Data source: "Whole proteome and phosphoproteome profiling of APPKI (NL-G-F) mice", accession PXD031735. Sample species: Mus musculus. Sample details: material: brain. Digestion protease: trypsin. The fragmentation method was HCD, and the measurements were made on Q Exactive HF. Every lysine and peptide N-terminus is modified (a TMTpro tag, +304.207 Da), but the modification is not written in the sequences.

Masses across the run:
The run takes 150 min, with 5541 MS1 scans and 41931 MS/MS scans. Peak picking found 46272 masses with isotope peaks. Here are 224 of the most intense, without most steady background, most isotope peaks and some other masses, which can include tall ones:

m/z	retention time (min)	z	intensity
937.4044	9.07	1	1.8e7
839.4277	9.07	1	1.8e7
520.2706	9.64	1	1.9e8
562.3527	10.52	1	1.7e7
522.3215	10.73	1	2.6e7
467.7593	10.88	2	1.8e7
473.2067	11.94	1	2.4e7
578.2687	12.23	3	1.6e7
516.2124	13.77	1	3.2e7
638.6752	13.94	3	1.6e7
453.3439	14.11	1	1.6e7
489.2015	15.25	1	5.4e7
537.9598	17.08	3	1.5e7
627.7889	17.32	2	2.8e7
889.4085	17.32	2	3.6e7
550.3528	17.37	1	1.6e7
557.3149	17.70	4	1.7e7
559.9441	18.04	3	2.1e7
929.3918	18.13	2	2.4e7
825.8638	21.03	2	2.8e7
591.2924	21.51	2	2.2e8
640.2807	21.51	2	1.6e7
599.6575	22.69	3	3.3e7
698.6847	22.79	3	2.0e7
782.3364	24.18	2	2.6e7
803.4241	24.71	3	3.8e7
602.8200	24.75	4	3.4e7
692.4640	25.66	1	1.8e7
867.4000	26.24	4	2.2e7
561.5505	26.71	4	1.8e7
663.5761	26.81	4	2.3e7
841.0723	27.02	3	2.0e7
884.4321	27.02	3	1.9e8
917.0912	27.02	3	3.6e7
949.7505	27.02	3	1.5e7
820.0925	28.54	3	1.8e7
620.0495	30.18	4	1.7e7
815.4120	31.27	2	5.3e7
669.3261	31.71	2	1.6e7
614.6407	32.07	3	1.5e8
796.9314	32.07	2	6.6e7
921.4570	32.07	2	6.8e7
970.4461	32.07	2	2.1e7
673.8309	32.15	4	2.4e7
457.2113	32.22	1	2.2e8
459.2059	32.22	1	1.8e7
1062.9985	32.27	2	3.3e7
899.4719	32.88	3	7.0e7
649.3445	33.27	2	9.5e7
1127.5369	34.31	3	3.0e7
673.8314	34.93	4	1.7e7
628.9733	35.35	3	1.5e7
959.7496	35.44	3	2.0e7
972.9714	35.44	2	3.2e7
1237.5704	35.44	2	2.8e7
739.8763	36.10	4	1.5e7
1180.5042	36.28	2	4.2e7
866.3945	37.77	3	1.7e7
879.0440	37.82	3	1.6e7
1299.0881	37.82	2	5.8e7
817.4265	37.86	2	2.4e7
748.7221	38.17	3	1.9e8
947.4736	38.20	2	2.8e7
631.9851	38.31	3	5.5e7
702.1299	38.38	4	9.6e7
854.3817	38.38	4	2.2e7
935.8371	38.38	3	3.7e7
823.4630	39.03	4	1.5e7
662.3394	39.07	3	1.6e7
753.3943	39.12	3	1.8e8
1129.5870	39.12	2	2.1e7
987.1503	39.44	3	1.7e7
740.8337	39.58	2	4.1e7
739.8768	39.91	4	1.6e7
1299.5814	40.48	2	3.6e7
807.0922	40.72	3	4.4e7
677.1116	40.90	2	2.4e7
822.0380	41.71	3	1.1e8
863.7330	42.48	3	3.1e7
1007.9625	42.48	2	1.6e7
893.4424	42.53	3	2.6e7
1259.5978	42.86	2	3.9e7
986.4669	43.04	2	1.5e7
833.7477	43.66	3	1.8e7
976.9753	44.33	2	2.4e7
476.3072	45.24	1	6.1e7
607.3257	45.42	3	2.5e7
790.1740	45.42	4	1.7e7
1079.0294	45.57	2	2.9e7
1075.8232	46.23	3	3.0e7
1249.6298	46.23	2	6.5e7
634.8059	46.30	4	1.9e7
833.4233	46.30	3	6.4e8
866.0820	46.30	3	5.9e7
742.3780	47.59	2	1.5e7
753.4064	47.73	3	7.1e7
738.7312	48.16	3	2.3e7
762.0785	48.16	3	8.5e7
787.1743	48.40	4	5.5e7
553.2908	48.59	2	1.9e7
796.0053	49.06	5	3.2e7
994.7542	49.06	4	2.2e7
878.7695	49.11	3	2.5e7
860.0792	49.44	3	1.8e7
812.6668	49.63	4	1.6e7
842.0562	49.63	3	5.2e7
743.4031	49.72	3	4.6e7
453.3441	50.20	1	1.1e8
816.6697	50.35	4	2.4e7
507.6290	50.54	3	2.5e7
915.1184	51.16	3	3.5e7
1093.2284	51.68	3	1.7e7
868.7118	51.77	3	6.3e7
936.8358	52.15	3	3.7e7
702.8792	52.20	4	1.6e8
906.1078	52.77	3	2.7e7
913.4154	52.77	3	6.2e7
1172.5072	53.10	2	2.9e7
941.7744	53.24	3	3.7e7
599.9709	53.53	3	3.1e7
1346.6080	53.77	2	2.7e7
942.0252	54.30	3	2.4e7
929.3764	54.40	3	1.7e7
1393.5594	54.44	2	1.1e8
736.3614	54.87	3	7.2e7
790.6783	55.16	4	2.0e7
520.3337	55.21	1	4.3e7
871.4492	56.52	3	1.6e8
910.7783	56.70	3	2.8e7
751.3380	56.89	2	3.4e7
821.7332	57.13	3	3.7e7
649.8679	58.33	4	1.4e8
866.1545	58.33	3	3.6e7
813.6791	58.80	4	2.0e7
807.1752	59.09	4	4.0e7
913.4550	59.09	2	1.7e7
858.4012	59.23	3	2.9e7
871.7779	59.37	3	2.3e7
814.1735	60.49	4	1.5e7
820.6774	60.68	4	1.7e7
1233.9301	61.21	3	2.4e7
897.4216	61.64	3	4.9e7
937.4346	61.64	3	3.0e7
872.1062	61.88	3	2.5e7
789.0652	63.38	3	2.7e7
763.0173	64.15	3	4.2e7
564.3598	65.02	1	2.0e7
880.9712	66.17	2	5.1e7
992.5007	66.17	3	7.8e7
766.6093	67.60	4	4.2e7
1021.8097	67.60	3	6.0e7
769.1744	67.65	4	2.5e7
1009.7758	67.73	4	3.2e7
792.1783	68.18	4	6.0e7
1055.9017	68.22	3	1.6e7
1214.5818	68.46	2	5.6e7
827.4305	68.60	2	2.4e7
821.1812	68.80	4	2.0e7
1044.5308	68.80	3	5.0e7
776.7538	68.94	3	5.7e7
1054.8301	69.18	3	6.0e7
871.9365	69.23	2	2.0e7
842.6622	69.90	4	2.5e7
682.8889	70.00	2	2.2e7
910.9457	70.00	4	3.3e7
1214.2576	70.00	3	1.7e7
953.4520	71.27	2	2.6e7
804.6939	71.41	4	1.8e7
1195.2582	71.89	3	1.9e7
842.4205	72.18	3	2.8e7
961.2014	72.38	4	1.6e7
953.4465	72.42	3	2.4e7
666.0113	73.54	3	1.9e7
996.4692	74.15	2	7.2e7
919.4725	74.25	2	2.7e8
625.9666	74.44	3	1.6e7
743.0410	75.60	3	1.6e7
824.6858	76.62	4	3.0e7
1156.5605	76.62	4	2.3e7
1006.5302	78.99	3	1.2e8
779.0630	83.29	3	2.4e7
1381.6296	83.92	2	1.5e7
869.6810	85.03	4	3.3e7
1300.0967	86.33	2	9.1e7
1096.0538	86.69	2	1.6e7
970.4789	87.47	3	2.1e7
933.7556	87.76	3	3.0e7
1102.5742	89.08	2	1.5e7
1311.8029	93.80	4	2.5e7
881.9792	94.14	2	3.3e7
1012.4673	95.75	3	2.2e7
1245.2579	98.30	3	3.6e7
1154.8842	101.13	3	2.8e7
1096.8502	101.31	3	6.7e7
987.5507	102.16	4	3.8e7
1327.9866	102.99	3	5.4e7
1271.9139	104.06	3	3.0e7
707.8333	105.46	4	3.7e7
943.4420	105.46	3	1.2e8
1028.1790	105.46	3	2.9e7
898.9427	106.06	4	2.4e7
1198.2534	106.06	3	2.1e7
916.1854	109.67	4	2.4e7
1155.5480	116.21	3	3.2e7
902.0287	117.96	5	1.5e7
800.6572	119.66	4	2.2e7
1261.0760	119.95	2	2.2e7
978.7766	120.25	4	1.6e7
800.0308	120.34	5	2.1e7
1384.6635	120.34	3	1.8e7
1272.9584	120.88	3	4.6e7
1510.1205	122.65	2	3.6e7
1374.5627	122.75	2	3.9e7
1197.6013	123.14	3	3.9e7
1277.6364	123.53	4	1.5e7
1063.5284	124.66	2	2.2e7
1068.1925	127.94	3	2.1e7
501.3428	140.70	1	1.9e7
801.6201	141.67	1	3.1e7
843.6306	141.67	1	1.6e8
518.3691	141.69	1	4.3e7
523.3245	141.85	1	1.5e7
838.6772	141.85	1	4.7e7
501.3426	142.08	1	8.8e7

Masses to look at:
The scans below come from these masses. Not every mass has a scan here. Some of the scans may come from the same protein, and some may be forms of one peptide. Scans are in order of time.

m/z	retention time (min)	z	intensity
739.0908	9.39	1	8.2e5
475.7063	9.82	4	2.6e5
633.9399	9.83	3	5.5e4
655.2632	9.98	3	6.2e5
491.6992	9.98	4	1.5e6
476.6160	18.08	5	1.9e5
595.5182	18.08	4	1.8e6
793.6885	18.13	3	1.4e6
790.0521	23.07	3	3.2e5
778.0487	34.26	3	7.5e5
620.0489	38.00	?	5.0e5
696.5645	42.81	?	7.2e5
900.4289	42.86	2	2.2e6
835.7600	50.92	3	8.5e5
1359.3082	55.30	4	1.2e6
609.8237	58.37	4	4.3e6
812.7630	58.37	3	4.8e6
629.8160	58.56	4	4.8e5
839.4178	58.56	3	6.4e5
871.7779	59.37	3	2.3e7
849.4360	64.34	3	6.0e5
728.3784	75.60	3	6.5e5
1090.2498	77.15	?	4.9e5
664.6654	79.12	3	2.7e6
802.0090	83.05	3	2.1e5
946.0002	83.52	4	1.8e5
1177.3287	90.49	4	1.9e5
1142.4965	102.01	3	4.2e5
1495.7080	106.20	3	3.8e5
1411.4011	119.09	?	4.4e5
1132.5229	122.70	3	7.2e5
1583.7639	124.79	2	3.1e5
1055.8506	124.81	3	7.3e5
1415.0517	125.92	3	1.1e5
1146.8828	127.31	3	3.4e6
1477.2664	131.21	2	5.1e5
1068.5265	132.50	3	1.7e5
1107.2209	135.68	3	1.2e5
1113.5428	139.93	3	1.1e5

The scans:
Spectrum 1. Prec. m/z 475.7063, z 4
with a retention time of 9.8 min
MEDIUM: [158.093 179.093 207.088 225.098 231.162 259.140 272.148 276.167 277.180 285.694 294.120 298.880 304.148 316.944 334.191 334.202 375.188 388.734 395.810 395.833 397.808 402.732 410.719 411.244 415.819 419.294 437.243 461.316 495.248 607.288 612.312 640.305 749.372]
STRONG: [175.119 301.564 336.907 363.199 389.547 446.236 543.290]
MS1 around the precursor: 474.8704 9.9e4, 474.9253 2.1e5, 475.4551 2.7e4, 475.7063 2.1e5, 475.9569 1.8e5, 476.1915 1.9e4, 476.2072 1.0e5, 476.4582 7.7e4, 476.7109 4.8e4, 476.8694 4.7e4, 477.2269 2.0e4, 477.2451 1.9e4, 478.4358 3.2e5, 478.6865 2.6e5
First choice: RHS[Phospho]HSHS[Phospho]PM[Oxidation]STR 0.85; RHS[Phospho]HS[Phospho]HSPM[Oxidation]STR 0.10
Positional isomers that this scan does not fully resolve.
From: Transformer-2 protein homolog beta (Tra2b, P62996)
Interpreted peaks (best match): 158.093 (y1-NH3), 175.119 (y1), 231.162 (b1²⁺), 259.140 (y2-NH3), 272.148 (y5-CH4SO²⁺), 276.167 (y2), 304.148 (y5²⁺), 334.202 (b3-H3PO4²⁺), 363.199 (y3), 402.732 (b4-H3PO4²⁺), 446.236 (y4-CH4SO), 461.316 (b1), 543.290 (y5-CH4SO), 607.288 (y5)

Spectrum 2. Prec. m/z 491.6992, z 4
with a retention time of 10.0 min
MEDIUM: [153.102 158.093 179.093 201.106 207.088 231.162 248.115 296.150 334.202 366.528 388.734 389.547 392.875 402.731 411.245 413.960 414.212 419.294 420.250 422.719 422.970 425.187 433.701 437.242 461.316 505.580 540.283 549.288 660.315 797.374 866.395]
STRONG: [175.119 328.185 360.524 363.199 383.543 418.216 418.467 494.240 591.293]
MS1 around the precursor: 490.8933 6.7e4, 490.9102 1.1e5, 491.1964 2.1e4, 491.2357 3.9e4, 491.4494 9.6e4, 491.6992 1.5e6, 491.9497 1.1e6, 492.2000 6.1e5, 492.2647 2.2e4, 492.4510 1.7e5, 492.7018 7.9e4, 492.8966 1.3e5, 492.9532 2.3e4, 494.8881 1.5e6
Compared with scan 1, this peptide measures about 63.97 Da heavier. Recurring here: scan 1's b1, b1²⁺, y1 and y3.
First choice: RHS[Phospho]HS[Phospho]HS[Phospho]PMSTR 0.98
From: Transformer-2 protein homolog beta (Tra2b, P62996)
Interpreted peaks: 158.093 (y1-NH3), 175.119 (y1), 231.162 (b1²⁺), 296.150 (y5²⁺), 334.202 (b3-H3PO4²⁺), 363.199 (y3), 402.731 (b4-H3PO4²⁺), 461.316 (b1), 494.240 (y4), 591.293 (y5), 660.315 (y6-H3PO4), 797.374 (y7-H3PO4)

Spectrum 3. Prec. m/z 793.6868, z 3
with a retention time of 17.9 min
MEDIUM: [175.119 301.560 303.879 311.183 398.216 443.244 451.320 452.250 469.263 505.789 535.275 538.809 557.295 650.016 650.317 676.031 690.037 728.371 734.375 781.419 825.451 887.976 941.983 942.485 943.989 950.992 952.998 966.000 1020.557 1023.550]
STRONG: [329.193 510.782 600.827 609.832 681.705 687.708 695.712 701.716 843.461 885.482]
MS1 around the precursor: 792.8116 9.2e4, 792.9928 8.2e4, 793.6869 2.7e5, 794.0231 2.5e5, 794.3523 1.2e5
First choice: GFSGQRT[Phospho]PT[Phospho]PPRHS[Phospho]PGR 0.98
From: Rootletin (Crocc, Q8CJ40)
Interpreted peaks: 175.119 (y1), 311.183 (y3-H2O), 329.193 (y3), 398.216 (y4-H3PO4), 443.244 (y8-H3PO4²⁺), 469.263 (b6²⁺), 510.782 (b7-H3PO4²⁺), 535.275 (y5-H3PO4), 781.419 (b5), 885.482 (y8-H3PO4), 1020.557 (b7-H3PO4)

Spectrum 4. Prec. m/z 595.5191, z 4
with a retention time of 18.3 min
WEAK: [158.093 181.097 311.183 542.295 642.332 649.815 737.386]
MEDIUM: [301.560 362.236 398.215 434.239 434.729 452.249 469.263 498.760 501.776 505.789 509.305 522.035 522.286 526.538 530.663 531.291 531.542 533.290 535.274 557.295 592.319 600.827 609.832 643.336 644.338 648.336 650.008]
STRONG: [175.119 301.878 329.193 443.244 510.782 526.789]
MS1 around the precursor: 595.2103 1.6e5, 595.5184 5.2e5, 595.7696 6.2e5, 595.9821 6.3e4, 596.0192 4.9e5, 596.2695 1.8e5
Same neutral mass as scan 3, in a different charge state and at about the same time. Recurring here: scan 3's b6²⁺, y1 and y3.
First choice: GFSGQRT[Phospho]PT[Phospho]PPRHS[Phospho]PGR 0.90
From: Rootletin (Crocc, Q8CJ40)
Interpreted peaks: 158.093 (y1-NH3), 175.119 (y1), 311.183 (y3-H2O), 329.193 (y3), 362.236 (b1), 398.215 (y4-H3PO4), 443.244 (y8-H3PO4²⁺), 469.263 (b6²⁺), 509.305 (b2), 510.782 (b7-H3PO4²⁺), 535.274 (y5-H3PO4), 649.815 (b9-H3PO4²⁺)

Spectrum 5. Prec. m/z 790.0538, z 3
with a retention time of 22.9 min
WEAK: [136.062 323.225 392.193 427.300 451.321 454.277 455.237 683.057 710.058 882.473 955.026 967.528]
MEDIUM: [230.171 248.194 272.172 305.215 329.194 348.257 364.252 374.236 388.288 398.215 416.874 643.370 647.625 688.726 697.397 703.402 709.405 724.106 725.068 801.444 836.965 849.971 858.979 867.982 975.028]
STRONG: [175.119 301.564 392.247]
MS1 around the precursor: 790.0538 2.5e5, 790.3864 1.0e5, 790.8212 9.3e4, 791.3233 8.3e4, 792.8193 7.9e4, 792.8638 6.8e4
First choice: SPPGGTHGS[Phospho]LKTS[Phospho]AM[Oxidation]R 0.40; SPPGGTHGS[Phospho]LKT[Phospho]SAM[Oxidation]R 0.25; SPPGGTHGSLKT[Phospho]S[Phospho]AM[Oxidation]R 0.20
Positional isomers that this scan does not fully resolve.
From: Adhesion G protein-coupled receptor L1 (Adgrl1, Q80TR1)
Interpreted peaks (best match): 175.119 (y1), 305.215 (tag ion), 329.194 (y3-CH4SO), 364.252 (a1), 392.247 (b1), 643.370 (b4), 801.444 (b6), 975.028 (b14-H3PO4²⁺)

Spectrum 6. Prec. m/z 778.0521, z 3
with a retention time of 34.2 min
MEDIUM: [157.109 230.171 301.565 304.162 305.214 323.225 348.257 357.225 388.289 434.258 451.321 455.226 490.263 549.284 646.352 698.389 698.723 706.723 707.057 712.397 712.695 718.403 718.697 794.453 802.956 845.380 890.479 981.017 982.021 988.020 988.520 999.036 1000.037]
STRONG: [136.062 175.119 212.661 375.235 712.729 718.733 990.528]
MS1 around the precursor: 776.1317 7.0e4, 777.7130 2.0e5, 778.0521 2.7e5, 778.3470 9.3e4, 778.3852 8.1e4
First choice: EDAVRKS[Phospho]AS[Phospho]EDSIR as its M+1 isotope 0.55
From: Sodium channel protein type 2 subunit alpha (Scn2a, B1AWN6), if the peptide is right
Interpreted peaks: 157.109 (y1-H2O), 175.119 (y1), 305.214 (tag ion), 357.225 (y3-H2O), 375.235 (y3), 434.258 (b1), 490.263 (y4), 549.284 (b2)

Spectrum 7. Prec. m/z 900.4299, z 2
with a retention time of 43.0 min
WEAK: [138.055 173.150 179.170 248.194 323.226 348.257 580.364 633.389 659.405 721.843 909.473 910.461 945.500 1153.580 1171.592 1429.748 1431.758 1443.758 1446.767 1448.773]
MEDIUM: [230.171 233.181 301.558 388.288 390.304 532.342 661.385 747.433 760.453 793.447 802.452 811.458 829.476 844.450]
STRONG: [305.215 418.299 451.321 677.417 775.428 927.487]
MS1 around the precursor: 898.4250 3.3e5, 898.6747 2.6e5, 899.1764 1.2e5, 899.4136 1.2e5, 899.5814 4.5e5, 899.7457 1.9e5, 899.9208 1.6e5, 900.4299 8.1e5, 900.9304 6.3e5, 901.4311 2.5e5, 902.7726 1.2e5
First choice: LNENS[Phospho]T[Phospho]PEK 0.99
From: Sodium channel protein type 2 subunit alpha (Scn2a, B1AWN6)
Interpreted peaks: 305.215 (tag ion), 390.304 (a1), 418.299 (b1), 451.321 (y1), 532.342 (b2), 580.364 (y2), 633.389 (a3), 659.405 (y3-H2O), 661.385 (b3), 677.417 (y3), 747.433 (a4), 760.453 (y4-H3PO4), 775.428 (b4), 844.450 (b5-H3PO4)

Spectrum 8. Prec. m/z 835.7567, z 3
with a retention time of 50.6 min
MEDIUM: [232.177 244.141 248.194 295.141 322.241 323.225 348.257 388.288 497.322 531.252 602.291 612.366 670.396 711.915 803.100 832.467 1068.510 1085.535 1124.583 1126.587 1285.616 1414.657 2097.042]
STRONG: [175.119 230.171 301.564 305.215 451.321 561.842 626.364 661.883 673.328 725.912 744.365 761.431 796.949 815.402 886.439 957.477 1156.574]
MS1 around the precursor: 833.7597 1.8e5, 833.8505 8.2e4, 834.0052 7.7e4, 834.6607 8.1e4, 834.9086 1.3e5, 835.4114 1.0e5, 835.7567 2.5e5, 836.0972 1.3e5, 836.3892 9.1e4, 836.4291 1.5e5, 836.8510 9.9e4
First choice: KQQEEAQAAAAAASAES[Phospho]R 0.95
From: Sodium channel protein type 2 subunit alpha (Scn2a, B1AWN6)
Interpreted peaks: 175.119 (y1), 244.141 (y2-H3PO4), 305.215 (tag ion), 497.322 (b3²⁺), 531.252 (y5-H3PO4), 561.842 (b4²⁺), 602.291 (y6-H3PO4), 626.364 (b5²⁺), 661.883 (b6²⁺), 673.328 (y7-H3PO4), 725.912 (b7²⁺), 744.365 (y8-H3PO4), 761.431 (b8²⁺), 796.949 (b9²⁺), 803.100 (p-H3PO4³⁺), 815.402 (y9-H3PO4), 832.467 (b10²⁺), 886.439 (y10-H3PO4), 957.477 (y11-H3PO4), 1085.535 (y12-H3PO4), 1156.574 (y13-H3PO4), 1285.616 (y14-H3PO4), 1414.657 (y15-H3PO4)

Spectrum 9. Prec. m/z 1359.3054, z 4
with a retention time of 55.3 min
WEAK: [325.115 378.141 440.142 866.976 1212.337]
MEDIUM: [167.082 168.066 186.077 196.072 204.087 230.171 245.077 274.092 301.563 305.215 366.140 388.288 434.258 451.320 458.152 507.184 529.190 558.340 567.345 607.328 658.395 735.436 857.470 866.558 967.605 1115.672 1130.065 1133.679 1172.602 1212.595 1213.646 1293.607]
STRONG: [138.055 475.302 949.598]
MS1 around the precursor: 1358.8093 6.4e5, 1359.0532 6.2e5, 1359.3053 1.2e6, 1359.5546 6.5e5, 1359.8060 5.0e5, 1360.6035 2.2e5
First choice: unidentified

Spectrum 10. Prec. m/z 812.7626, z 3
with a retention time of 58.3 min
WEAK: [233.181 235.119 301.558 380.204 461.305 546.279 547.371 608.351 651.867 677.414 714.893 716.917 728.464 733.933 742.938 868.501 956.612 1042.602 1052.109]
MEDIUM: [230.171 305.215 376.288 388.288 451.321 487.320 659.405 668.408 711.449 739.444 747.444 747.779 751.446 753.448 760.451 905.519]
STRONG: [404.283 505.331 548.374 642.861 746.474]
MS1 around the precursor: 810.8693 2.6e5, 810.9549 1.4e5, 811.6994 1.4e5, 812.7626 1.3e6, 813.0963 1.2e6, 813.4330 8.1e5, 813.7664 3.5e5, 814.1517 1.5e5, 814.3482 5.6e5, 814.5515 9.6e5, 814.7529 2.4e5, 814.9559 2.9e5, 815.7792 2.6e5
First choice: VTPHPS[Phospho]PRGS[Phospho]PLPTPK 0.95
From: Serine/threonine-protein kinase BRSK2 (Brsk2, Q69Z98)
Interpreted peaks: 235.119 (PH internal), 305.215 (tag ion), 376.288 (a1), 404.283 (b1), 451.321 (y1), 487.320 (b2-H2O), 505.331 (b2), 548.374 (y2), 608.351 (b9-H3PO4²⁺), 668.408 (y10-H3PO4²⁺), 711.449 (a4), 728.464 (y4-H2O), 739.444 (b4), 746.474 (y4), 905.519 (b6-H3PO4), 956.612 (y6)

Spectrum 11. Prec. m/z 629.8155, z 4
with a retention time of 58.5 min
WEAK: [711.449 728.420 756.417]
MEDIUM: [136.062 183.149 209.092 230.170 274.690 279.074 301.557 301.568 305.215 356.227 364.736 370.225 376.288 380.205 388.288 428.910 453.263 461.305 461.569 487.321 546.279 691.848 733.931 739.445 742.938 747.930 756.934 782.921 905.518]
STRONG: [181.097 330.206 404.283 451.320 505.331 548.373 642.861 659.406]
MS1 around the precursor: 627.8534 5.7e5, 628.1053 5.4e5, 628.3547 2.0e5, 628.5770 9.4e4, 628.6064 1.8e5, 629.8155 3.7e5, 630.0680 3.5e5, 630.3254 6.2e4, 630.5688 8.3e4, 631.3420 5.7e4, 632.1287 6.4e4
Relative to scan 10, the neutral mass is about 79.97 Da heavier. The peaks in common include that scan's b1, b2, b4, y1 and y2.
First choice: VTPHPS[Phospho]PRGS[Phospho]PLPT[Phospho]PK 0.98
From: Serine/threonine-protein kinase BRSK2 (Brsk2, Q69Z98)
Interpreted peaks: 274.690 (y2²⁺), 279.074 (PT[Phospho] internal), 305.215 (tag ion), 364.736 (y4-H3PO4²⁺), 370.225 (b4²⁺), 376.288 (a1), 404.283 (b1), 451.320 (y1), 453.263 (b6-H3PO4²⁺), 487.321 (b2-H2O), 505.331 (b2), 548.373 (y2), 691.848 (b10-H3PO4²⁺), 711.449 (a4), 739.445 (b4), 905.518 (b6-H3PO4)

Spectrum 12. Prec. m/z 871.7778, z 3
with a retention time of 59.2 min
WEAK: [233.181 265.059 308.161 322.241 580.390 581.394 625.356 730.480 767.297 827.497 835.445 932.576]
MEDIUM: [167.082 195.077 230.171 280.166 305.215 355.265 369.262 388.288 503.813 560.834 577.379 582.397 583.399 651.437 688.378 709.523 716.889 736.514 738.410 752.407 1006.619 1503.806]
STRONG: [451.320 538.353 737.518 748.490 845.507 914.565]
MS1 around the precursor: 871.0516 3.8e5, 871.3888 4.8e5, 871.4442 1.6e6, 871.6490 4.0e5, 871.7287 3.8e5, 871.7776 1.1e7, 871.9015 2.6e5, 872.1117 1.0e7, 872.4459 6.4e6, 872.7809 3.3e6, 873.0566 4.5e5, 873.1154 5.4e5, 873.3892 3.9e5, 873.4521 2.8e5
First choice: KMNDFGMAEEFAT[Phospho]K as its M+2 isotope 0.30
From: Protein TANC2 (Tanc2, A2A690), if the peptide is right
Interpreted peaks: 305.215 (tag ion), 308.161 (y2-NH3²⁺), 369.262 (b1²⁺), 451.320 (y1), 709.523 (a1), 716.889 (b7²⁺), 737.518 (b1), 752.407 (b8²⁺), 1503.806 (b8)

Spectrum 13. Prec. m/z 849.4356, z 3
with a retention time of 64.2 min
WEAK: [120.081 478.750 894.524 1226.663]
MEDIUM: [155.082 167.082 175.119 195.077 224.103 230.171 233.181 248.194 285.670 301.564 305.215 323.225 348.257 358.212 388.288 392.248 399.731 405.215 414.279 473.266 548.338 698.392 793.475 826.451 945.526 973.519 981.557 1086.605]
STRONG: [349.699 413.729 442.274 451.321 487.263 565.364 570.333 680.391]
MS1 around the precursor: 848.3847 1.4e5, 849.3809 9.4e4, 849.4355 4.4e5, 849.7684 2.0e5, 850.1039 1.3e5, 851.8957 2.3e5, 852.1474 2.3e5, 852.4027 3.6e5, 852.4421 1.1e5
First choice: HQQQFLAS[Phospho]PGSSTIDNK 0.85; HQQQFLASPGS[Phospho]STIDNK 0.10
Positional isomers that this scan does not fully resolve.
From: Exportin-4 (Xpo4, Q9ESJ0)
Interpreted peaks (best match): 120.081 (immonium F), 155.082 (PG internal), 285.670 (b2²⁺), 305.215 (tag ion), 349.699 (b3²⁺), 405.215 (b4-NH3²⁺), 413.729 (b4²⁺), 414.279 (a1), 442.274 (b1), 451.321 (y1), 478.750 (b5-NH3²⁺), 487.263 (b5²⁺), 548.338 (y2-NH3), 565.364 (y2), 570.333 (b2), 680.391 (y3), 698.392 (b3), 793.475 (y4), 826.451 (b4), 894.524 (y5), 945.526 (a5), 973.519 (b5), 981.557 (y6), 1086.605 (b6), 1226.663 (b8-H3PO4)

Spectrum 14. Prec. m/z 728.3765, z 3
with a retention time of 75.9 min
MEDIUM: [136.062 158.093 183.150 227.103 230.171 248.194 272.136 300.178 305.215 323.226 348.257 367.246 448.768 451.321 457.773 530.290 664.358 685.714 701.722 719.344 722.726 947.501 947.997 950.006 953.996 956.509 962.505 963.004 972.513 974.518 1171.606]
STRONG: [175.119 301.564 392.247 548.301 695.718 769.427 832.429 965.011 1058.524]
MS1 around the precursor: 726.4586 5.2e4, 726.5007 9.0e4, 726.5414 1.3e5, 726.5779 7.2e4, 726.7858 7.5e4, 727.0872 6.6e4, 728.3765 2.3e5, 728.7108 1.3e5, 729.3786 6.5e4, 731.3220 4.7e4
First choice: SSS[Phospho]PIRLPEISGGQTNR 0.95
From: 1-phosphatidylinositol 3-phosphate 5-kinase (Pikfyve, Q9Z1T6)
Interpreted peaks: 158.093 (y1-NH3), 175.119 (y1), 227.103 (PE internal), 272.136 (y2-NH3), 305.215 (tag ion), 367.246 (PIR internal), 392.247 (b1), 457.773 (b6-H3PO4²⁺), 548.301 (b3-H3PO4), 664.358 (y12²⁺), 695.718 (p-H3PO4³⁺), 719.344 (y7), 769.427 (y14²⁺), 832.429 (y8), 1058.524 (y10), 1171.606 (y11)

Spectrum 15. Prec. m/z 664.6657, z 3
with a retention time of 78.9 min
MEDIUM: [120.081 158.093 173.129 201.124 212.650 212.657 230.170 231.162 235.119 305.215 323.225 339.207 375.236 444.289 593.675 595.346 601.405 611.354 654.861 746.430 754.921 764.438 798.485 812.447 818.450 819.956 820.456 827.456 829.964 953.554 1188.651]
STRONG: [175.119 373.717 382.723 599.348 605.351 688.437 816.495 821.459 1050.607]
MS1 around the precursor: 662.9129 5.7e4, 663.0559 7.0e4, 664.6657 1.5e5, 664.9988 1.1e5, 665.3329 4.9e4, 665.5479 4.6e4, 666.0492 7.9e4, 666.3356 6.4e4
First choice: RFS[Phospho]S[Phospho]PHQSLLSIR 0.99
From: Sodium channel protein type 2 subunit alpha (Scn2a, B1AWN6)
Interpreted peaks: 120.081 (immonium F), 158.093 (y1-NH3), 175.119 (y1), 231.162 (b1²⁺), 305.215 (tag ion), 339.207 (b3-H3PO4²⁺), 375.236 (y3), 601.405 (y5), 688.437 (y6), 798.485 (y7-H2O), 816.495 (y7), 953.554 (y8), 1050.607 (y9)

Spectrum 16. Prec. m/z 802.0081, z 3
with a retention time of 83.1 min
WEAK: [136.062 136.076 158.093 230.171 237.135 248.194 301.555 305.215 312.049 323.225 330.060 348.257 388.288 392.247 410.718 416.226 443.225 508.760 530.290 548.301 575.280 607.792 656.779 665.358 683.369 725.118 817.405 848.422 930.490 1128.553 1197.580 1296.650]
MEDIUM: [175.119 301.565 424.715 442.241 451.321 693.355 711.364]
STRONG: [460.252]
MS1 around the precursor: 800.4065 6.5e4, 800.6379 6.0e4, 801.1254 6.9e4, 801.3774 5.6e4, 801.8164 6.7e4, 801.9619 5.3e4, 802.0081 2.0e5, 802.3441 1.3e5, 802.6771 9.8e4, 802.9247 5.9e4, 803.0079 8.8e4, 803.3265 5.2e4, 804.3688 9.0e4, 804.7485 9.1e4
First choice: SSS[Phospho]YHVS[Phospho]M[Oxidation]DLLEDPTSR 0.60; SS[Phospho]SYHVS[Phospho]M[Oxidation]DLLEDPTSR 0.40
Positional isomers that this scan does not fully resolve.
From: Sodium channel protein type 2 subunit alpha (Scn2a, B1AWN6)
Interpreted peaks (best match): 136.076 (immonium Y), 158.093 (y1-NH3), 175.119 (y1), 237.135 (HV internal), 305.215 (tag ion), 392.247 (b1), 424.715 (b5-H3PO4²⁺), 442.241 (y4-H2O), 443.225 (y4-NH3), 460.252 (y4), 548.301 (b3-H3PO4), 575.280 (y5), 711.364 (b4-H3PO4), 817.405 (y7), 848.422 (b5-H3PO4), 930.490 (y8), 1128.553 (y10-CH4SO)

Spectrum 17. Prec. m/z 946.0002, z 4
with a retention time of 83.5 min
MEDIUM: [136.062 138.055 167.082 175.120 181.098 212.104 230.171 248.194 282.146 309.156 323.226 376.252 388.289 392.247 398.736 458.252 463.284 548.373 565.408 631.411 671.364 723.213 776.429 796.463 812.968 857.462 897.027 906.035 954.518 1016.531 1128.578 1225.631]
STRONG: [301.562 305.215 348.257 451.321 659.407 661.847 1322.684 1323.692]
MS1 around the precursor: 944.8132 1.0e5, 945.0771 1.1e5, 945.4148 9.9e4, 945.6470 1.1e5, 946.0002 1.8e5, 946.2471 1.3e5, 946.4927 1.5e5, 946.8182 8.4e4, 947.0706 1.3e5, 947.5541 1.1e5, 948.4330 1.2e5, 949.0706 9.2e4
First choice: GTPVHT[Phospho]PKESPAGTPNPTPPSSPSVGGVPWR as its M+1 isotope 0.55; GTPVHTPKES[Phospho]PAGTPNPTPPSSPSVGGVPWR as its M+1 isotope 0.30
Positional isomers that this scan does not fully resolve.
From: Serine/threonine-protein kinase BRSK2 (Brsk2, Q69Z98)
Interpreted peaks (best match): 175.120 (y1), 282.146 (PPS internal), 305.215 (tag ion), 309.156 (PNP internal), 398.736 (b5²⁺), 458.252 (y3), 463.284 (b2), 631.411 (a4), 659.407 (b4), 661.847 (y13²⁺), 671.364 (y6), 796.463 (b5), 812.968 (b10-H3PO4²⁺), 857.462 (y8), 954.518 (y9), 1016.531 (b14-NH3²⁺), 1128.578 (y11), 1225.631 (y12), 1322.684 (y13), 1323.692 (y13 13C)

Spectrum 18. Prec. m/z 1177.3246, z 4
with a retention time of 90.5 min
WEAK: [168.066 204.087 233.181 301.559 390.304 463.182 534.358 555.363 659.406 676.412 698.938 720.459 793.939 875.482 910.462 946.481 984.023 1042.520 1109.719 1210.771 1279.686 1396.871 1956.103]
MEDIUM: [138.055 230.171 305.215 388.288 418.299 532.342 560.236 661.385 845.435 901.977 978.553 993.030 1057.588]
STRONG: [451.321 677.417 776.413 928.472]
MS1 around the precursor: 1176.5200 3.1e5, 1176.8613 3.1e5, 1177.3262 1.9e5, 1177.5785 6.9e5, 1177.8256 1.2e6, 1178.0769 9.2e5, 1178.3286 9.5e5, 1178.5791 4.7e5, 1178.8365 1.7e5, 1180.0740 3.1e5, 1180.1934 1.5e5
First choice: LNENST[Phospho]PEKT[Phospho]DVTPSTTS[Phospho]PPSYDSVTKPEK 0.25; LNENS[Phospho]T[Phospho]PEKTDVTPSTTS[Phospho]PPSYDSVTKPEK 0.20; LNENST[Phospho]PEKT[Phospho]DVT[Phospho]PSTTSPPSYDSVTKPEK 0.10; LNENS[Phospho]T[Phospho]PEKTDVT[Phospho]PSTTSPPSYDSVTKPEK 0.10
Positional isomers that this scan does not fully resolve.
From: Sodium channel protein type 2 subunit alpha (Scn2a, B1AWN6), if the peptide is right
Interpreted peaks (best match): 305.215 (tag ion), 390.304 (a1), 418.299 (b1), 451.321 (y1), 463.182 (PSYD internal), 532.342 (b2), 534.358 (TK internal), 555.363 (y4²⁺), 560.236 (PPSYD internal), 659.406 (y3-H2O), 661.385 (b3), 677.417 (y3), 698.938 (y7²⁺), 720.459 (SVTK internal), 845.435 (b5-NH3), 978.553 (y12²⁺), 1109.719 (y4), 1210.771 (y5), 1396.871 (y7), 1956.103 (y12)

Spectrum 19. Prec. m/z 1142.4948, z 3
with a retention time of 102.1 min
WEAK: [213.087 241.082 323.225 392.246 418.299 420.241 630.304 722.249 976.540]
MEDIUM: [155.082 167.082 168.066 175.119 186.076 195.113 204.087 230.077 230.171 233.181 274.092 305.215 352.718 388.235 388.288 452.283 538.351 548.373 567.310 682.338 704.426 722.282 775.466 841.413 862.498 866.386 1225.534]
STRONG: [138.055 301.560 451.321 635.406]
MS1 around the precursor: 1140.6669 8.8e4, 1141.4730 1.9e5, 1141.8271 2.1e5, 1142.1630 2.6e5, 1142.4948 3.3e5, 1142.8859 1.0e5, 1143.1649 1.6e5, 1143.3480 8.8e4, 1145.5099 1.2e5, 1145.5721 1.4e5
First choice: FDDS[Phospho]DTEQIAEEGDDNLANSAS[Phospho]PSK as its M+2 isotope 0.70; FDDSDT[Phospho]EQIAEEGDDNLANSAS[Phospho]PSK as its M+2 isotope 0.20
Positional isomers that this scan does not fully resolve.
From: 1-phosphatidylinositol 3-phosphate 5-kinase (Pikfyve, Q9Z1T6)
Interpreted peaks (best match): 230.077 (DN internal), 305.215 (tag ion), 352.718 (y4-H3PO4²⁺), 388.235 (y5-H3PO4²⁺), 451.321 (y1), 452.283 (b1), 538.351 (y2), 567.310 (b2), 635.406 (y3), 682.338 (b3), 704.426 (y4-H3PO4), 775.466 (y5-H3PO4), 862.498 (y6-H3PO4), 866.386 (b5-H3PO4), 976.540 (y7-H3PO4)

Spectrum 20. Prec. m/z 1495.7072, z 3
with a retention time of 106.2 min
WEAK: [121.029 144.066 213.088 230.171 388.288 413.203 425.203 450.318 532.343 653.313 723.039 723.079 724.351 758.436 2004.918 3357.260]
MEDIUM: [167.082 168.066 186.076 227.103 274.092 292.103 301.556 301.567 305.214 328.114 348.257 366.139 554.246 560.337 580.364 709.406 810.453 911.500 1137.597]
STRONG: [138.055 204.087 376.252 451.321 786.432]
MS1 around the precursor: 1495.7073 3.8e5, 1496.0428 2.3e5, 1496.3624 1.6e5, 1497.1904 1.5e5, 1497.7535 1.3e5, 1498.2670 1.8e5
First choice: APSPEPPTEEVAAETNSTPDDLEAQDALS[Phospho]PETTEEK as its M+1 isotope 0.55; APSPEPPTEEVAAETNST[Phospho]PDDLEAQDALSPETTEEK as its M+1 isotope 0.10; APSPEPPT[Phospho]EEVAAETNSTPDDLEAQDALSPETTEEK as its M+1 isotope 0.10; APSPEPPTEEVAAET[Phospho]NSTPDDLEAQDALSPETTEEK as its M+1 isotope 0.05
Positional isomers that this scan does not fully resolve.
From: NCK-interacting protein with SH3 domain (Nckipsd, Q9ESJ4)
Interpreted peaks (best match): 305.214 (tag ion), 328.114 (PDD internal), 348.257 (a1), 376.252 (b1), 425.203 (EPPT internal), 451.321 (y1), 532.343 (a3), 554.246 (PPTEE internal), 560.337 (b3), 580.364 (y2), 653.313 (PPTEEV internal), 709.406 (y3), 758.436 (a5), 786.432 (b5), 810.453 (y4), 911.500 (y5), 1137.597 (y7)

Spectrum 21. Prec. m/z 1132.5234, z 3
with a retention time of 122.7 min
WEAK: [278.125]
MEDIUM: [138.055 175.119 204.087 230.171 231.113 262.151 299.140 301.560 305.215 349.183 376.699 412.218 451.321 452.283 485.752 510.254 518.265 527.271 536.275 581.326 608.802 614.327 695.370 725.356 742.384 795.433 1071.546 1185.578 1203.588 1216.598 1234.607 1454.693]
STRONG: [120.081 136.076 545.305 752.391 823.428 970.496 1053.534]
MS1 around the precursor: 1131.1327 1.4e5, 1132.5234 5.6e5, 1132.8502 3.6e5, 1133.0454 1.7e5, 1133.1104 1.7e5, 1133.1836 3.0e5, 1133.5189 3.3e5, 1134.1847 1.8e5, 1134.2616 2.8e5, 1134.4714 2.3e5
First choice: FENGAFTYYGVSALTAPSS[Phospho]AHQS[Phospho]PVSSR 0.30; FENGAFTYYGVSALTAPS[Phospho]SAHQS[Phospho]PVSSR 0.30; FENGAFTYYGVSALT[Phospho]APSSAHQS[Phospho]PVSSR 0.15; FENGAFTYYGVS[Phospho]ALTAPSSAHQS[Phospho]PVSSR 0.15
Positional isomers that this scan does not fully resolve.
From: Metal transporter CNNM3 (Cnnm3, Q32NY4)
Interpreted peaks (best match): 120.081 (immonium F), 136.076 (immonium Y), 175.119 (y1), 262.151 (y2), 305.215 (tag ion), 349.183 (y3), 452.283 (b1), 545.305 (y5), 581.326 (b2), 614.327 (y6-H3PO4), 695.370 (b3), 742.384 (y7-H3PO4), 752.391 (b4), 795.433 (a5), 823.428 (b5), 970.496 (b6), 1053.534 (b7-H2O), 1071.546 (b7), 1216.598 (b8-H2O), 1234.607 (b8), 1454.693 (b10)

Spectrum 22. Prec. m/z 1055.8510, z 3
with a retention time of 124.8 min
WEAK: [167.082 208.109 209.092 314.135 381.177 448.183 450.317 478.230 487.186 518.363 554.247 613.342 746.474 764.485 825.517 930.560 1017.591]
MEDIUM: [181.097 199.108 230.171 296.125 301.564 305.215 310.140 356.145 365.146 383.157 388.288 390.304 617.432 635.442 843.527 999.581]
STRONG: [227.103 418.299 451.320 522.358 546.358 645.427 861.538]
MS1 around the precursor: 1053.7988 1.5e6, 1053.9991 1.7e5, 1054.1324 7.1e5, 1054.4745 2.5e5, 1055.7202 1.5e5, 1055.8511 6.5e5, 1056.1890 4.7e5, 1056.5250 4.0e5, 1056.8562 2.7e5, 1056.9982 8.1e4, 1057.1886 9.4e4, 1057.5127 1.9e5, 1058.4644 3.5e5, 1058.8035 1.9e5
First choice: LQVPTPEEMSNLT[Phospho]PESS[Phospho]PELAK 0.60; LQVPTPEEMS[Phospho]NLTPESS[Phospho]PELAK 0.25
Positional isomers that this scan does not fully resolve.
From: Serine/threonine-protein kinase BRSK2 (Brsk2, Q69Z98)
Interpreted peaks (best match): 181.097 (PT-H2O internal), 199.108 (PT internal), 209.092 (PE-H2O internal), 227.103 (PE internal), 296.125 (PES-H2O internal), 305.215 (tag ion), 314.135 (PES internal), 356.145 (PEE internal), 390.304 (a1), 418.299 (b1), 451.320 (y1), 487.186 (PEEM internal), 518.363 (a2), 522.358 (y2), 546.358 (b2), 554.247 (PTPEE internal), 617.432 (a3), 635.442 (y3), 645.427 (b3), 746.474 (y4-H2O), 764.485 (y4), 825.517 (b5-H2O), 843.527 (b5), 861.538 (y5), 930.560 (y6-H3PO4), 1017.591 (y7-H3PO4)

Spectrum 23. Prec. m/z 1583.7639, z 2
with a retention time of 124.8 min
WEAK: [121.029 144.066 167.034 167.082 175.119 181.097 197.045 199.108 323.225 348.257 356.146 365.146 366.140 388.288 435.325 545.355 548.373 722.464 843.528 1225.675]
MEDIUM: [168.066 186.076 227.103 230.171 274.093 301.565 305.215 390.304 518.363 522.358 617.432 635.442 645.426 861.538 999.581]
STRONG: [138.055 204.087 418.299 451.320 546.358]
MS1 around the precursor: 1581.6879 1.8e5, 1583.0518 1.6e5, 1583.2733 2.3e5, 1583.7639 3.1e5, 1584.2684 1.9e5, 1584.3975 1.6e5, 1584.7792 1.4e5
First choice: LQVPT[Phospho]PEEMSNLTPESS[Phospho]PELAK as its M+1 isotope 0.30; LQVPTPEEMSNLT[Phospho]PESS[Phospho]PELAK as its M+1 isotope 0.20; LQVPTPEEMS[Phospho]NLTPESS[Phospho]PELAK as its M+1 isotope 0.10; LQVPTPEEMSNLTPES[Phospho]S[Phospho]PELAK as its M+1 isotope 0.05
Positional isomers that this scan does not fully resolve.
From: Serine/threonine-protein kinase BRSK2 (Brsk2, Q69Z98), if the peptide is right
Interpreted peaks (best match): 181.097 (TP-H2O internal), 199.108 (TP internal), 227.103 (PE internal), 305.215 (tag ion), 356.146 (PEE internal), 390.304 (a1), 418.299 (b1), 451.320 (y1), 518.363 (a2), 522.358 (y2), 546.358 (b2), 617.432 (a3), 635.442 (y3), 645.426 (b3), 843.528 (y5-H2O), 861.538 (y5)

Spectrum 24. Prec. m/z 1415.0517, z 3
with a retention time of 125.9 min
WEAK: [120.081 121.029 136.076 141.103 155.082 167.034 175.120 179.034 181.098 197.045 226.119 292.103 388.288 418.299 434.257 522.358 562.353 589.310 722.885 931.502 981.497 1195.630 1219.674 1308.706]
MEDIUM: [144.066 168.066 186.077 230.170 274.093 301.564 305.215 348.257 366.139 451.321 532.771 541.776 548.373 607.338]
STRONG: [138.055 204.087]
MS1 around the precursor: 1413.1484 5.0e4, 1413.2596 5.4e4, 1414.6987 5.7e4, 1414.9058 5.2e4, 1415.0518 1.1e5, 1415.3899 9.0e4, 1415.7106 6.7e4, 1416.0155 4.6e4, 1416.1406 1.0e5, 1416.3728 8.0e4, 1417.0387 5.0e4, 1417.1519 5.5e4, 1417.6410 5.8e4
First choice: GGTSPYNTLIAESVGFNPSSPPVFNSPGS[Phospho]YREPK as its M+1 isotope 0.35; GGTSPYNTLIAESVGFNPSSPPVFNS[Phospho]PGSYREPK as its M+1 isotope 0.10; GGTSPYNTLIAESVGFNPSS[Phospho]PPVFNSPGSYREPK as its M+1 isotope 0.05
Positional isomers that this scan does not fully resolve.
From: Adhesion G protein-coupled receptor L1 (Adgrl1, Q80TR1), if the peptide is right
Interpreted peaks (best match): 120.081 (immonium F), 136.076 (immonium Y), 305.215 (tag ion), 451.321 (y1), 548.373 (y2), 607.338 (b4), 981.497 (b7), 1195.630 (b9), 1219.674 (y8-H3PO4), 1308.706 (b10)

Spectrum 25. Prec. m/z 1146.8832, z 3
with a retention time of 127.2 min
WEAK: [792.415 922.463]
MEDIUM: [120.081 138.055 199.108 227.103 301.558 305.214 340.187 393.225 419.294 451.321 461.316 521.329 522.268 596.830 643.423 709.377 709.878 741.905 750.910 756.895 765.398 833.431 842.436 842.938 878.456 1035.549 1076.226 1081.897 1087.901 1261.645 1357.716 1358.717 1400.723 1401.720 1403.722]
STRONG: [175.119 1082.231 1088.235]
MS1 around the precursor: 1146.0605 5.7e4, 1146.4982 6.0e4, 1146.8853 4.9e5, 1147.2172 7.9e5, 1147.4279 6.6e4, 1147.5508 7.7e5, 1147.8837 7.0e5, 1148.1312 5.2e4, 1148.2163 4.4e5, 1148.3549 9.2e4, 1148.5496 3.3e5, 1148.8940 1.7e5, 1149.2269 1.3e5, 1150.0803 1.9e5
First choice: RLS[Phospho]LESEGANEGAT[Phospho]AAPELSALEEAFRR 0.35; RLSLES[Phospho]EGANEGAT[Phospho]AAPELSALEEAFRR 0.15; RLS[Phospho]LES[Phospho]EGANEGATAAPELSALEEAFRR 0.10
Positional isomers that this scan does not fully resolve.
From: Tubulin polymerization-promoting protein (Tppp, Q7TQD2), if the peptide is right
Interpreted peaks (best match): 120.081 (immonium F), 175.119 (y1), 305.214 (tag ion), 461.316 (b1), 643.423 (b3-H3PO4), 709.377 (y12²⁺), 765.398 (b12-H3PO4²⁺), 1400.723 (y12-NH3), 1401.720 (y12-NH3 13C)

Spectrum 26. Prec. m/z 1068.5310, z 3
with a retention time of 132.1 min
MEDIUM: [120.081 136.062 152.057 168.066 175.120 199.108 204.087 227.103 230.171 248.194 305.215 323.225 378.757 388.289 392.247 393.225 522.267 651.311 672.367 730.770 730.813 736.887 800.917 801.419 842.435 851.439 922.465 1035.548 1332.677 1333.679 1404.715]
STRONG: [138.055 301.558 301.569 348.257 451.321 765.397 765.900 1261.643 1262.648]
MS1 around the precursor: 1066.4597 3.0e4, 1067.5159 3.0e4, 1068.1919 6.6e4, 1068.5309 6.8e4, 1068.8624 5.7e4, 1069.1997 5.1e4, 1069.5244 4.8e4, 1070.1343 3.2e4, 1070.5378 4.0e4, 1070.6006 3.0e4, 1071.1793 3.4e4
First choice: RLS[Phospho]LESEGANEGATAAPELSALEEAFR as its M+1 isotope 0.70; RLSLES[Phospho]EGANEGATAAPELSALEEAFR as its M+1 isotope 0.30
Positional isomers that this scan does not fully resolve.
From: Tubulin polymerization-promoting protein (Tppp, Q7TQD2)
Interpreted peaks (best match): 120.081 (immonium F), 175.120 (y1), 305.215 (tag ion), 378.757 (b4-H3PO4²⁺), 393.225 (y3), 522.267 (y4), 651.311 (y5), 672.367 (b10-H3PO4²⁺), 736.887 (b11-H3PO4²⁺), 765.397 (b12-H3PO4²⁺), 765.900 (b12-H3PO4²⁺ 13C), 800.917 (b13-H3PO4²⁺), 801.419 (b13-H3PO4²⁺ 13C), 851.439 (b14-H3PO4²⁺), 922.465 (y8), 1035.548 (y9), 1261.643 (y11), 1262.648 (y11 13C), 1332.677 (y12), 1333.679 (y12 13C)

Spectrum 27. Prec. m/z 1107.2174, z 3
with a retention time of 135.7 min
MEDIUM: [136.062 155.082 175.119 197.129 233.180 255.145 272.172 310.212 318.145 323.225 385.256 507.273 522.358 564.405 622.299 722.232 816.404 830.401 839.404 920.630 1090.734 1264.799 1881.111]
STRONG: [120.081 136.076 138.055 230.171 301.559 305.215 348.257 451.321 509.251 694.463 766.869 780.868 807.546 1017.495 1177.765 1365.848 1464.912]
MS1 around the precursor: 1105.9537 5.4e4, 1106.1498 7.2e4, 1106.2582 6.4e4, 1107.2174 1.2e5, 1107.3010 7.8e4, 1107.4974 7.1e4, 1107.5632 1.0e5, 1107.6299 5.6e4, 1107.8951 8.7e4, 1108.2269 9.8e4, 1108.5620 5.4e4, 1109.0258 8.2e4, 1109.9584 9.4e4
First choice: SDSRS[Phospho]ES[Phospho]PEPGYVVTSSGLLLPVLLPR 0.45; SDS[Phospho]RSES[Phospho]PEPGYVVTSSGLLLPVLLPR 0.35
Positional isomers that this scan does not fully resolve.
From: Alsin (Als2, Q920R0), if the peptide is right
Interpreted peaks (best match): 136.076 (immonium Y), 175.119 (y1), 255.145 (y2-NH3), 272.172 (y2), 305.215 (tag ion), 310.212 (LPV internal), 318.145 (PGY internal), 385.256 (y3), 507.273 (b2), 694.463 (y6), 807.546 (y7), 920.630 (y8), 1090.734 (y10), 1177.765 (y11), 1264.799 (y12), 1365.848 (y13), 1464.912 (y14), 1881.111 (y18)

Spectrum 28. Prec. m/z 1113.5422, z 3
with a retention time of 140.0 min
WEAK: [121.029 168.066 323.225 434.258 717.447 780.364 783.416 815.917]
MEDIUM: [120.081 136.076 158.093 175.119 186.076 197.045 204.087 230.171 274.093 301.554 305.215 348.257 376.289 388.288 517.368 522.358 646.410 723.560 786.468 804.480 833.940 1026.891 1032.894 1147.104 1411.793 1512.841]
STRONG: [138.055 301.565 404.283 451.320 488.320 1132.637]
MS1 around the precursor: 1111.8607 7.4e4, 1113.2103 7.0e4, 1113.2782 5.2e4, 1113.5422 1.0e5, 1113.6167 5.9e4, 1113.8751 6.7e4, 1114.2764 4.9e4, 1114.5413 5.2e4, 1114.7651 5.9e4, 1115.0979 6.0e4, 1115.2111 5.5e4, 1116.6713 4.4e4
First choice: VLEASPGRPSS[Phospho]M[Oxidation]DTPLS[Phospho]PTAFIDSILR as its M+1 isotope 0.35; VLEASPGRPS[Phospho]SM[Oxidation]DTPLS[Phospho]PTAFIDSILR as its M+1 isotope 0.35; VLEASPGRPSSM[Oxidation]DT[Phospho]PLS[Phospho]PTAFIDSILR as its M+1 isotope 0.10; VLEAS[Phospho]PGRPSSM[Oxidation]DTPLS[Phospho]PTAFIDSILR as its M+1 isotope 0.05
Positional isomers that this scan does not fully resolve.
From: Heat shock factor protein 1 (Hsf1, P38532)
Interpreted peaks (best match): 120.081 (immonium F), 158.093 (y1-NH3), 175.119 (y1), 305.215 (tag ion), 376.289 (a1), 404.283 (b1), 488.320 (y4), 517.368 (b2), 646.410 (b3), 717.447 (b4), 786.468 (b5-H2O), 804.480 (b5), 1132.637 (y10), 1411.793 (y13-H3PO4), 1512.841 (y14-H3PO4)

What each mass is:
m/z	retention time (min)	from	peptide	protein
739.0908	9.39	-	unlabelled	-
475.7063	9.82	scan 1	RHS[Phospho]HSHS[Phospho]PM[Oxidation]STR (site uncertain)	Tra2b
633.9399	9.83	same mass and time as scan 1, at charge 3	RHS[Phospho]HSHS[Phospho]PM[Oxidation]STR (site uncertain)	Tra2b
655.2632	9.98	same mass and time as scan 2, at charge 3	RHS[Phospho]HS[Phospho]HS[Phospho]PMSTR	Tra2b
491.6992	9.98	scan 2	RHS[Phospho]HS[Phospho]HS[Phospho]PMSTR	Tra2b
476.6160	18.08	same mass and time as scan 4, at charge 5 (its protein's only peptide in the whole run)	GFSGQRT[Phospho]PT[Phospho]PPRHS[Phospho]PGR	Crocc (rests on one peptide)
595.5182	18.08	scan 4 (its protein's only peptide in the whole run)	GFSGQRT[Phospho]PT[Phospho]PPRHS[Phospho]PGR	Crocc (rests on one peptide)
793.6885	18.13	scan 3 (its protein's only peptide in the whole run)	GFSGQRT[Phospho]PT[Phospho]PPRHS[Phospho]PGR	Crocc (rests on one peptide)
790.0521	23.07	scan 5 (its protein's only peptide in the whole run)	SPPGGTHGS[Phospho]LKTS[Phospho]AM[Oxidation]R (site uncertain)	Adgrl1 (rests on one peptide)
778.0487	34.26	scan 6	EDAVRKS[Phospho]AS[Phospho]EDSIR as its M+1 isotope (uncertain)	Scn2a, if the peptide is right
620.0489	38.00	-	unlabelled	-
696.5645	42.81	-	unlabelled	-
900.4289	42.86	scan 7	LNENS[Phospho]T[Phospho]PEK	Scn2a
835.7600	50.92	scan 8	KQQEEAQAAAAAASAES[Phospho]R	Scn2a
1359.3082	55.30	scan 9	unlabelled	-
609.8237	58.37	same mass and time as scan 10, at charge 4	VTPHPS[Phospho]PRGS[Phospho]PLPTPK	Brsk2
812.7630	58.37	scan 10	VTPHPS[Phospho]PRGS[Phospho]PLPTPK	Brsk2
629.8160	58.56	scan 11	VTPHPS[Phospho]PRGS[Phospho]PLPT[Phospho]PK	Brsk2
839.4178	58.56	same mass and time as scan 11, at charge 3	VTPHPS[Phospho]PRGS[Phospho]PLPT[Phospho]PK	Brsk2
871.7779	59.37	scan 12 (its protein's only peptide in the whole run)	KMNDFGMAEEFAT[Phospho]K as its M+2 isotope (only a guess)	Tanc2, if the peptide is right (rests on one peptide)
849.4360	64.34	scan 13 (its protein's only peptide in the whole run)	HQQQFLAS[Phospho]PGSSTIDNK (site uncertain)	Xpo4 (rests on one peptide)
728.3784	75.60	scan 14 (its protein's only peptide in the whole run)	SSS[Phospho]PIRLPEISGGQTNR	Pikfyve (rests on one peptide)
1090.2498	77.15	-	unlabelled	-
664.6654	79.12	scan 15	RFS[Phospho]S[Phospho]PHQSLLSIR	Scn2a
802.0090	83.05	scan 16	SSS[Phospho]YHVS[Phospho]M[Oxidation]DLLEDPTSR (site uncertain)	Scn2a
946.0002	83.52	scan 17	GTPVHT[Phospho]PKESPAGTPNPTPPSSPSVGGVPWR as its M+1 isotope (site uncertain)	Brsk2
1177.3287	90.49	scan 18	LNENST[Phospho]PEKT[Phospho]DVTPSTTS[Phospho]PPSYDSVTKPEK (only a guess)	Scn2a, if the peptide is right
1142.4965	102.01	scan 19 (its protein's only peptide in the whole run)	FDDS[Phospho]DTEQIAEEGDDNLANSAS[Phospho]PSK as its M+2 isotope (site uncertain)	Pikfyve (rests on one peptide)
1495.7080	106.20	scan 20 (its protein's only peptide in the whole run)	APSPEPPTEEVAAETNSTPDDLEAQDALS[Phospho]PETTEEK as its M+1 isotope (site uncertain)	Nckipsd (rests on one peptide)
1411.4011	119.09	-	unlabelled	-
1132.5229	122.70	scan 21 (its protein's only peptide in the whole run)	FENGAFTYYGVSALTAPSS[Phospho]AHQS[Phospho]PVSSR (site uncertain)	Cnnm3 (rests on one peptide)
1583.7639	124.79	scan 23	LQVPT[Phospho]PEEMSNLTPESS[Phospho]PELAK as its M+1 isotope (only a guess)	Brsk2, if the peptide is right
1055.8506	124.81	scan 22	LQVPTPEEMSNLT[Phospho]PESS[Phospho]PELAK (site uncertain)	Brsk2
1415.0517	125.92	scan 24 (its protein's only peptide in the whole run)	GGTSPYNTLIAESVGFNPSSPPVFNSPGS[Phospho]YREPK as its M+1 isotope (only a guess)	Adgrl1, if the peptide is right (rests on one peptide)
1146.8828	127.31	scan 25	RLS[Phospho]LESEGANEGAT[Phospho]AAPELSALEEAFRR (only a guess)	Tppp, if the peptide is right
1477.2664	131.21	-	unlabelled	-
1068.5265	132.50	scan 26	RLS[Phospho]LESEGANEGATAAPELSALEEAFR as its M+1 isotope (site uncertain)	Tppp
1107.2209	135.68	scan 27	SDSRS[Phospho]ES[Phospho]PEPGYVVTSSGLLLPVLLPR (only a guess)	Als2, if the peptide is right
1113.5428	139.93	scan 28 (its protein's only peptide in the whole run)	VLEASPGRPSS[Phospho]M[Oxidation]DTPLS[Phospho]PTAFIDSILR as its M+1 isotope (site uncertain)	Hsf1 (rests on one peptide)

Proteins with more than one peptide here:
- Scans 7, 8, 15 and 16: 4 peptides of Sodium channel protein type 2 subunit alpha (Scn2a, B1AWN6). These scans cover residues 455-472, 551-563, 686-702 and 1955-1963 of its 2006 residues. Scans 6 and 18 may belong here too.
- Scans 10, 11, 17 and 22: 3 peptides of Serine/threonine-protein kinase BRSK2 (Brsk2, Q69Z98). These scans cover residues 431-477 and 498-519 of its 735 residues. Scan 23 may belong here too.
- Scans 14 and 19: 2 peptides of 1-phosphatidylinositol 3-phosphate 5-kinase (Pikfyve, Q9Z1T6). These scans cover residues 472-496 and 1711-1727 of its 2097 residues.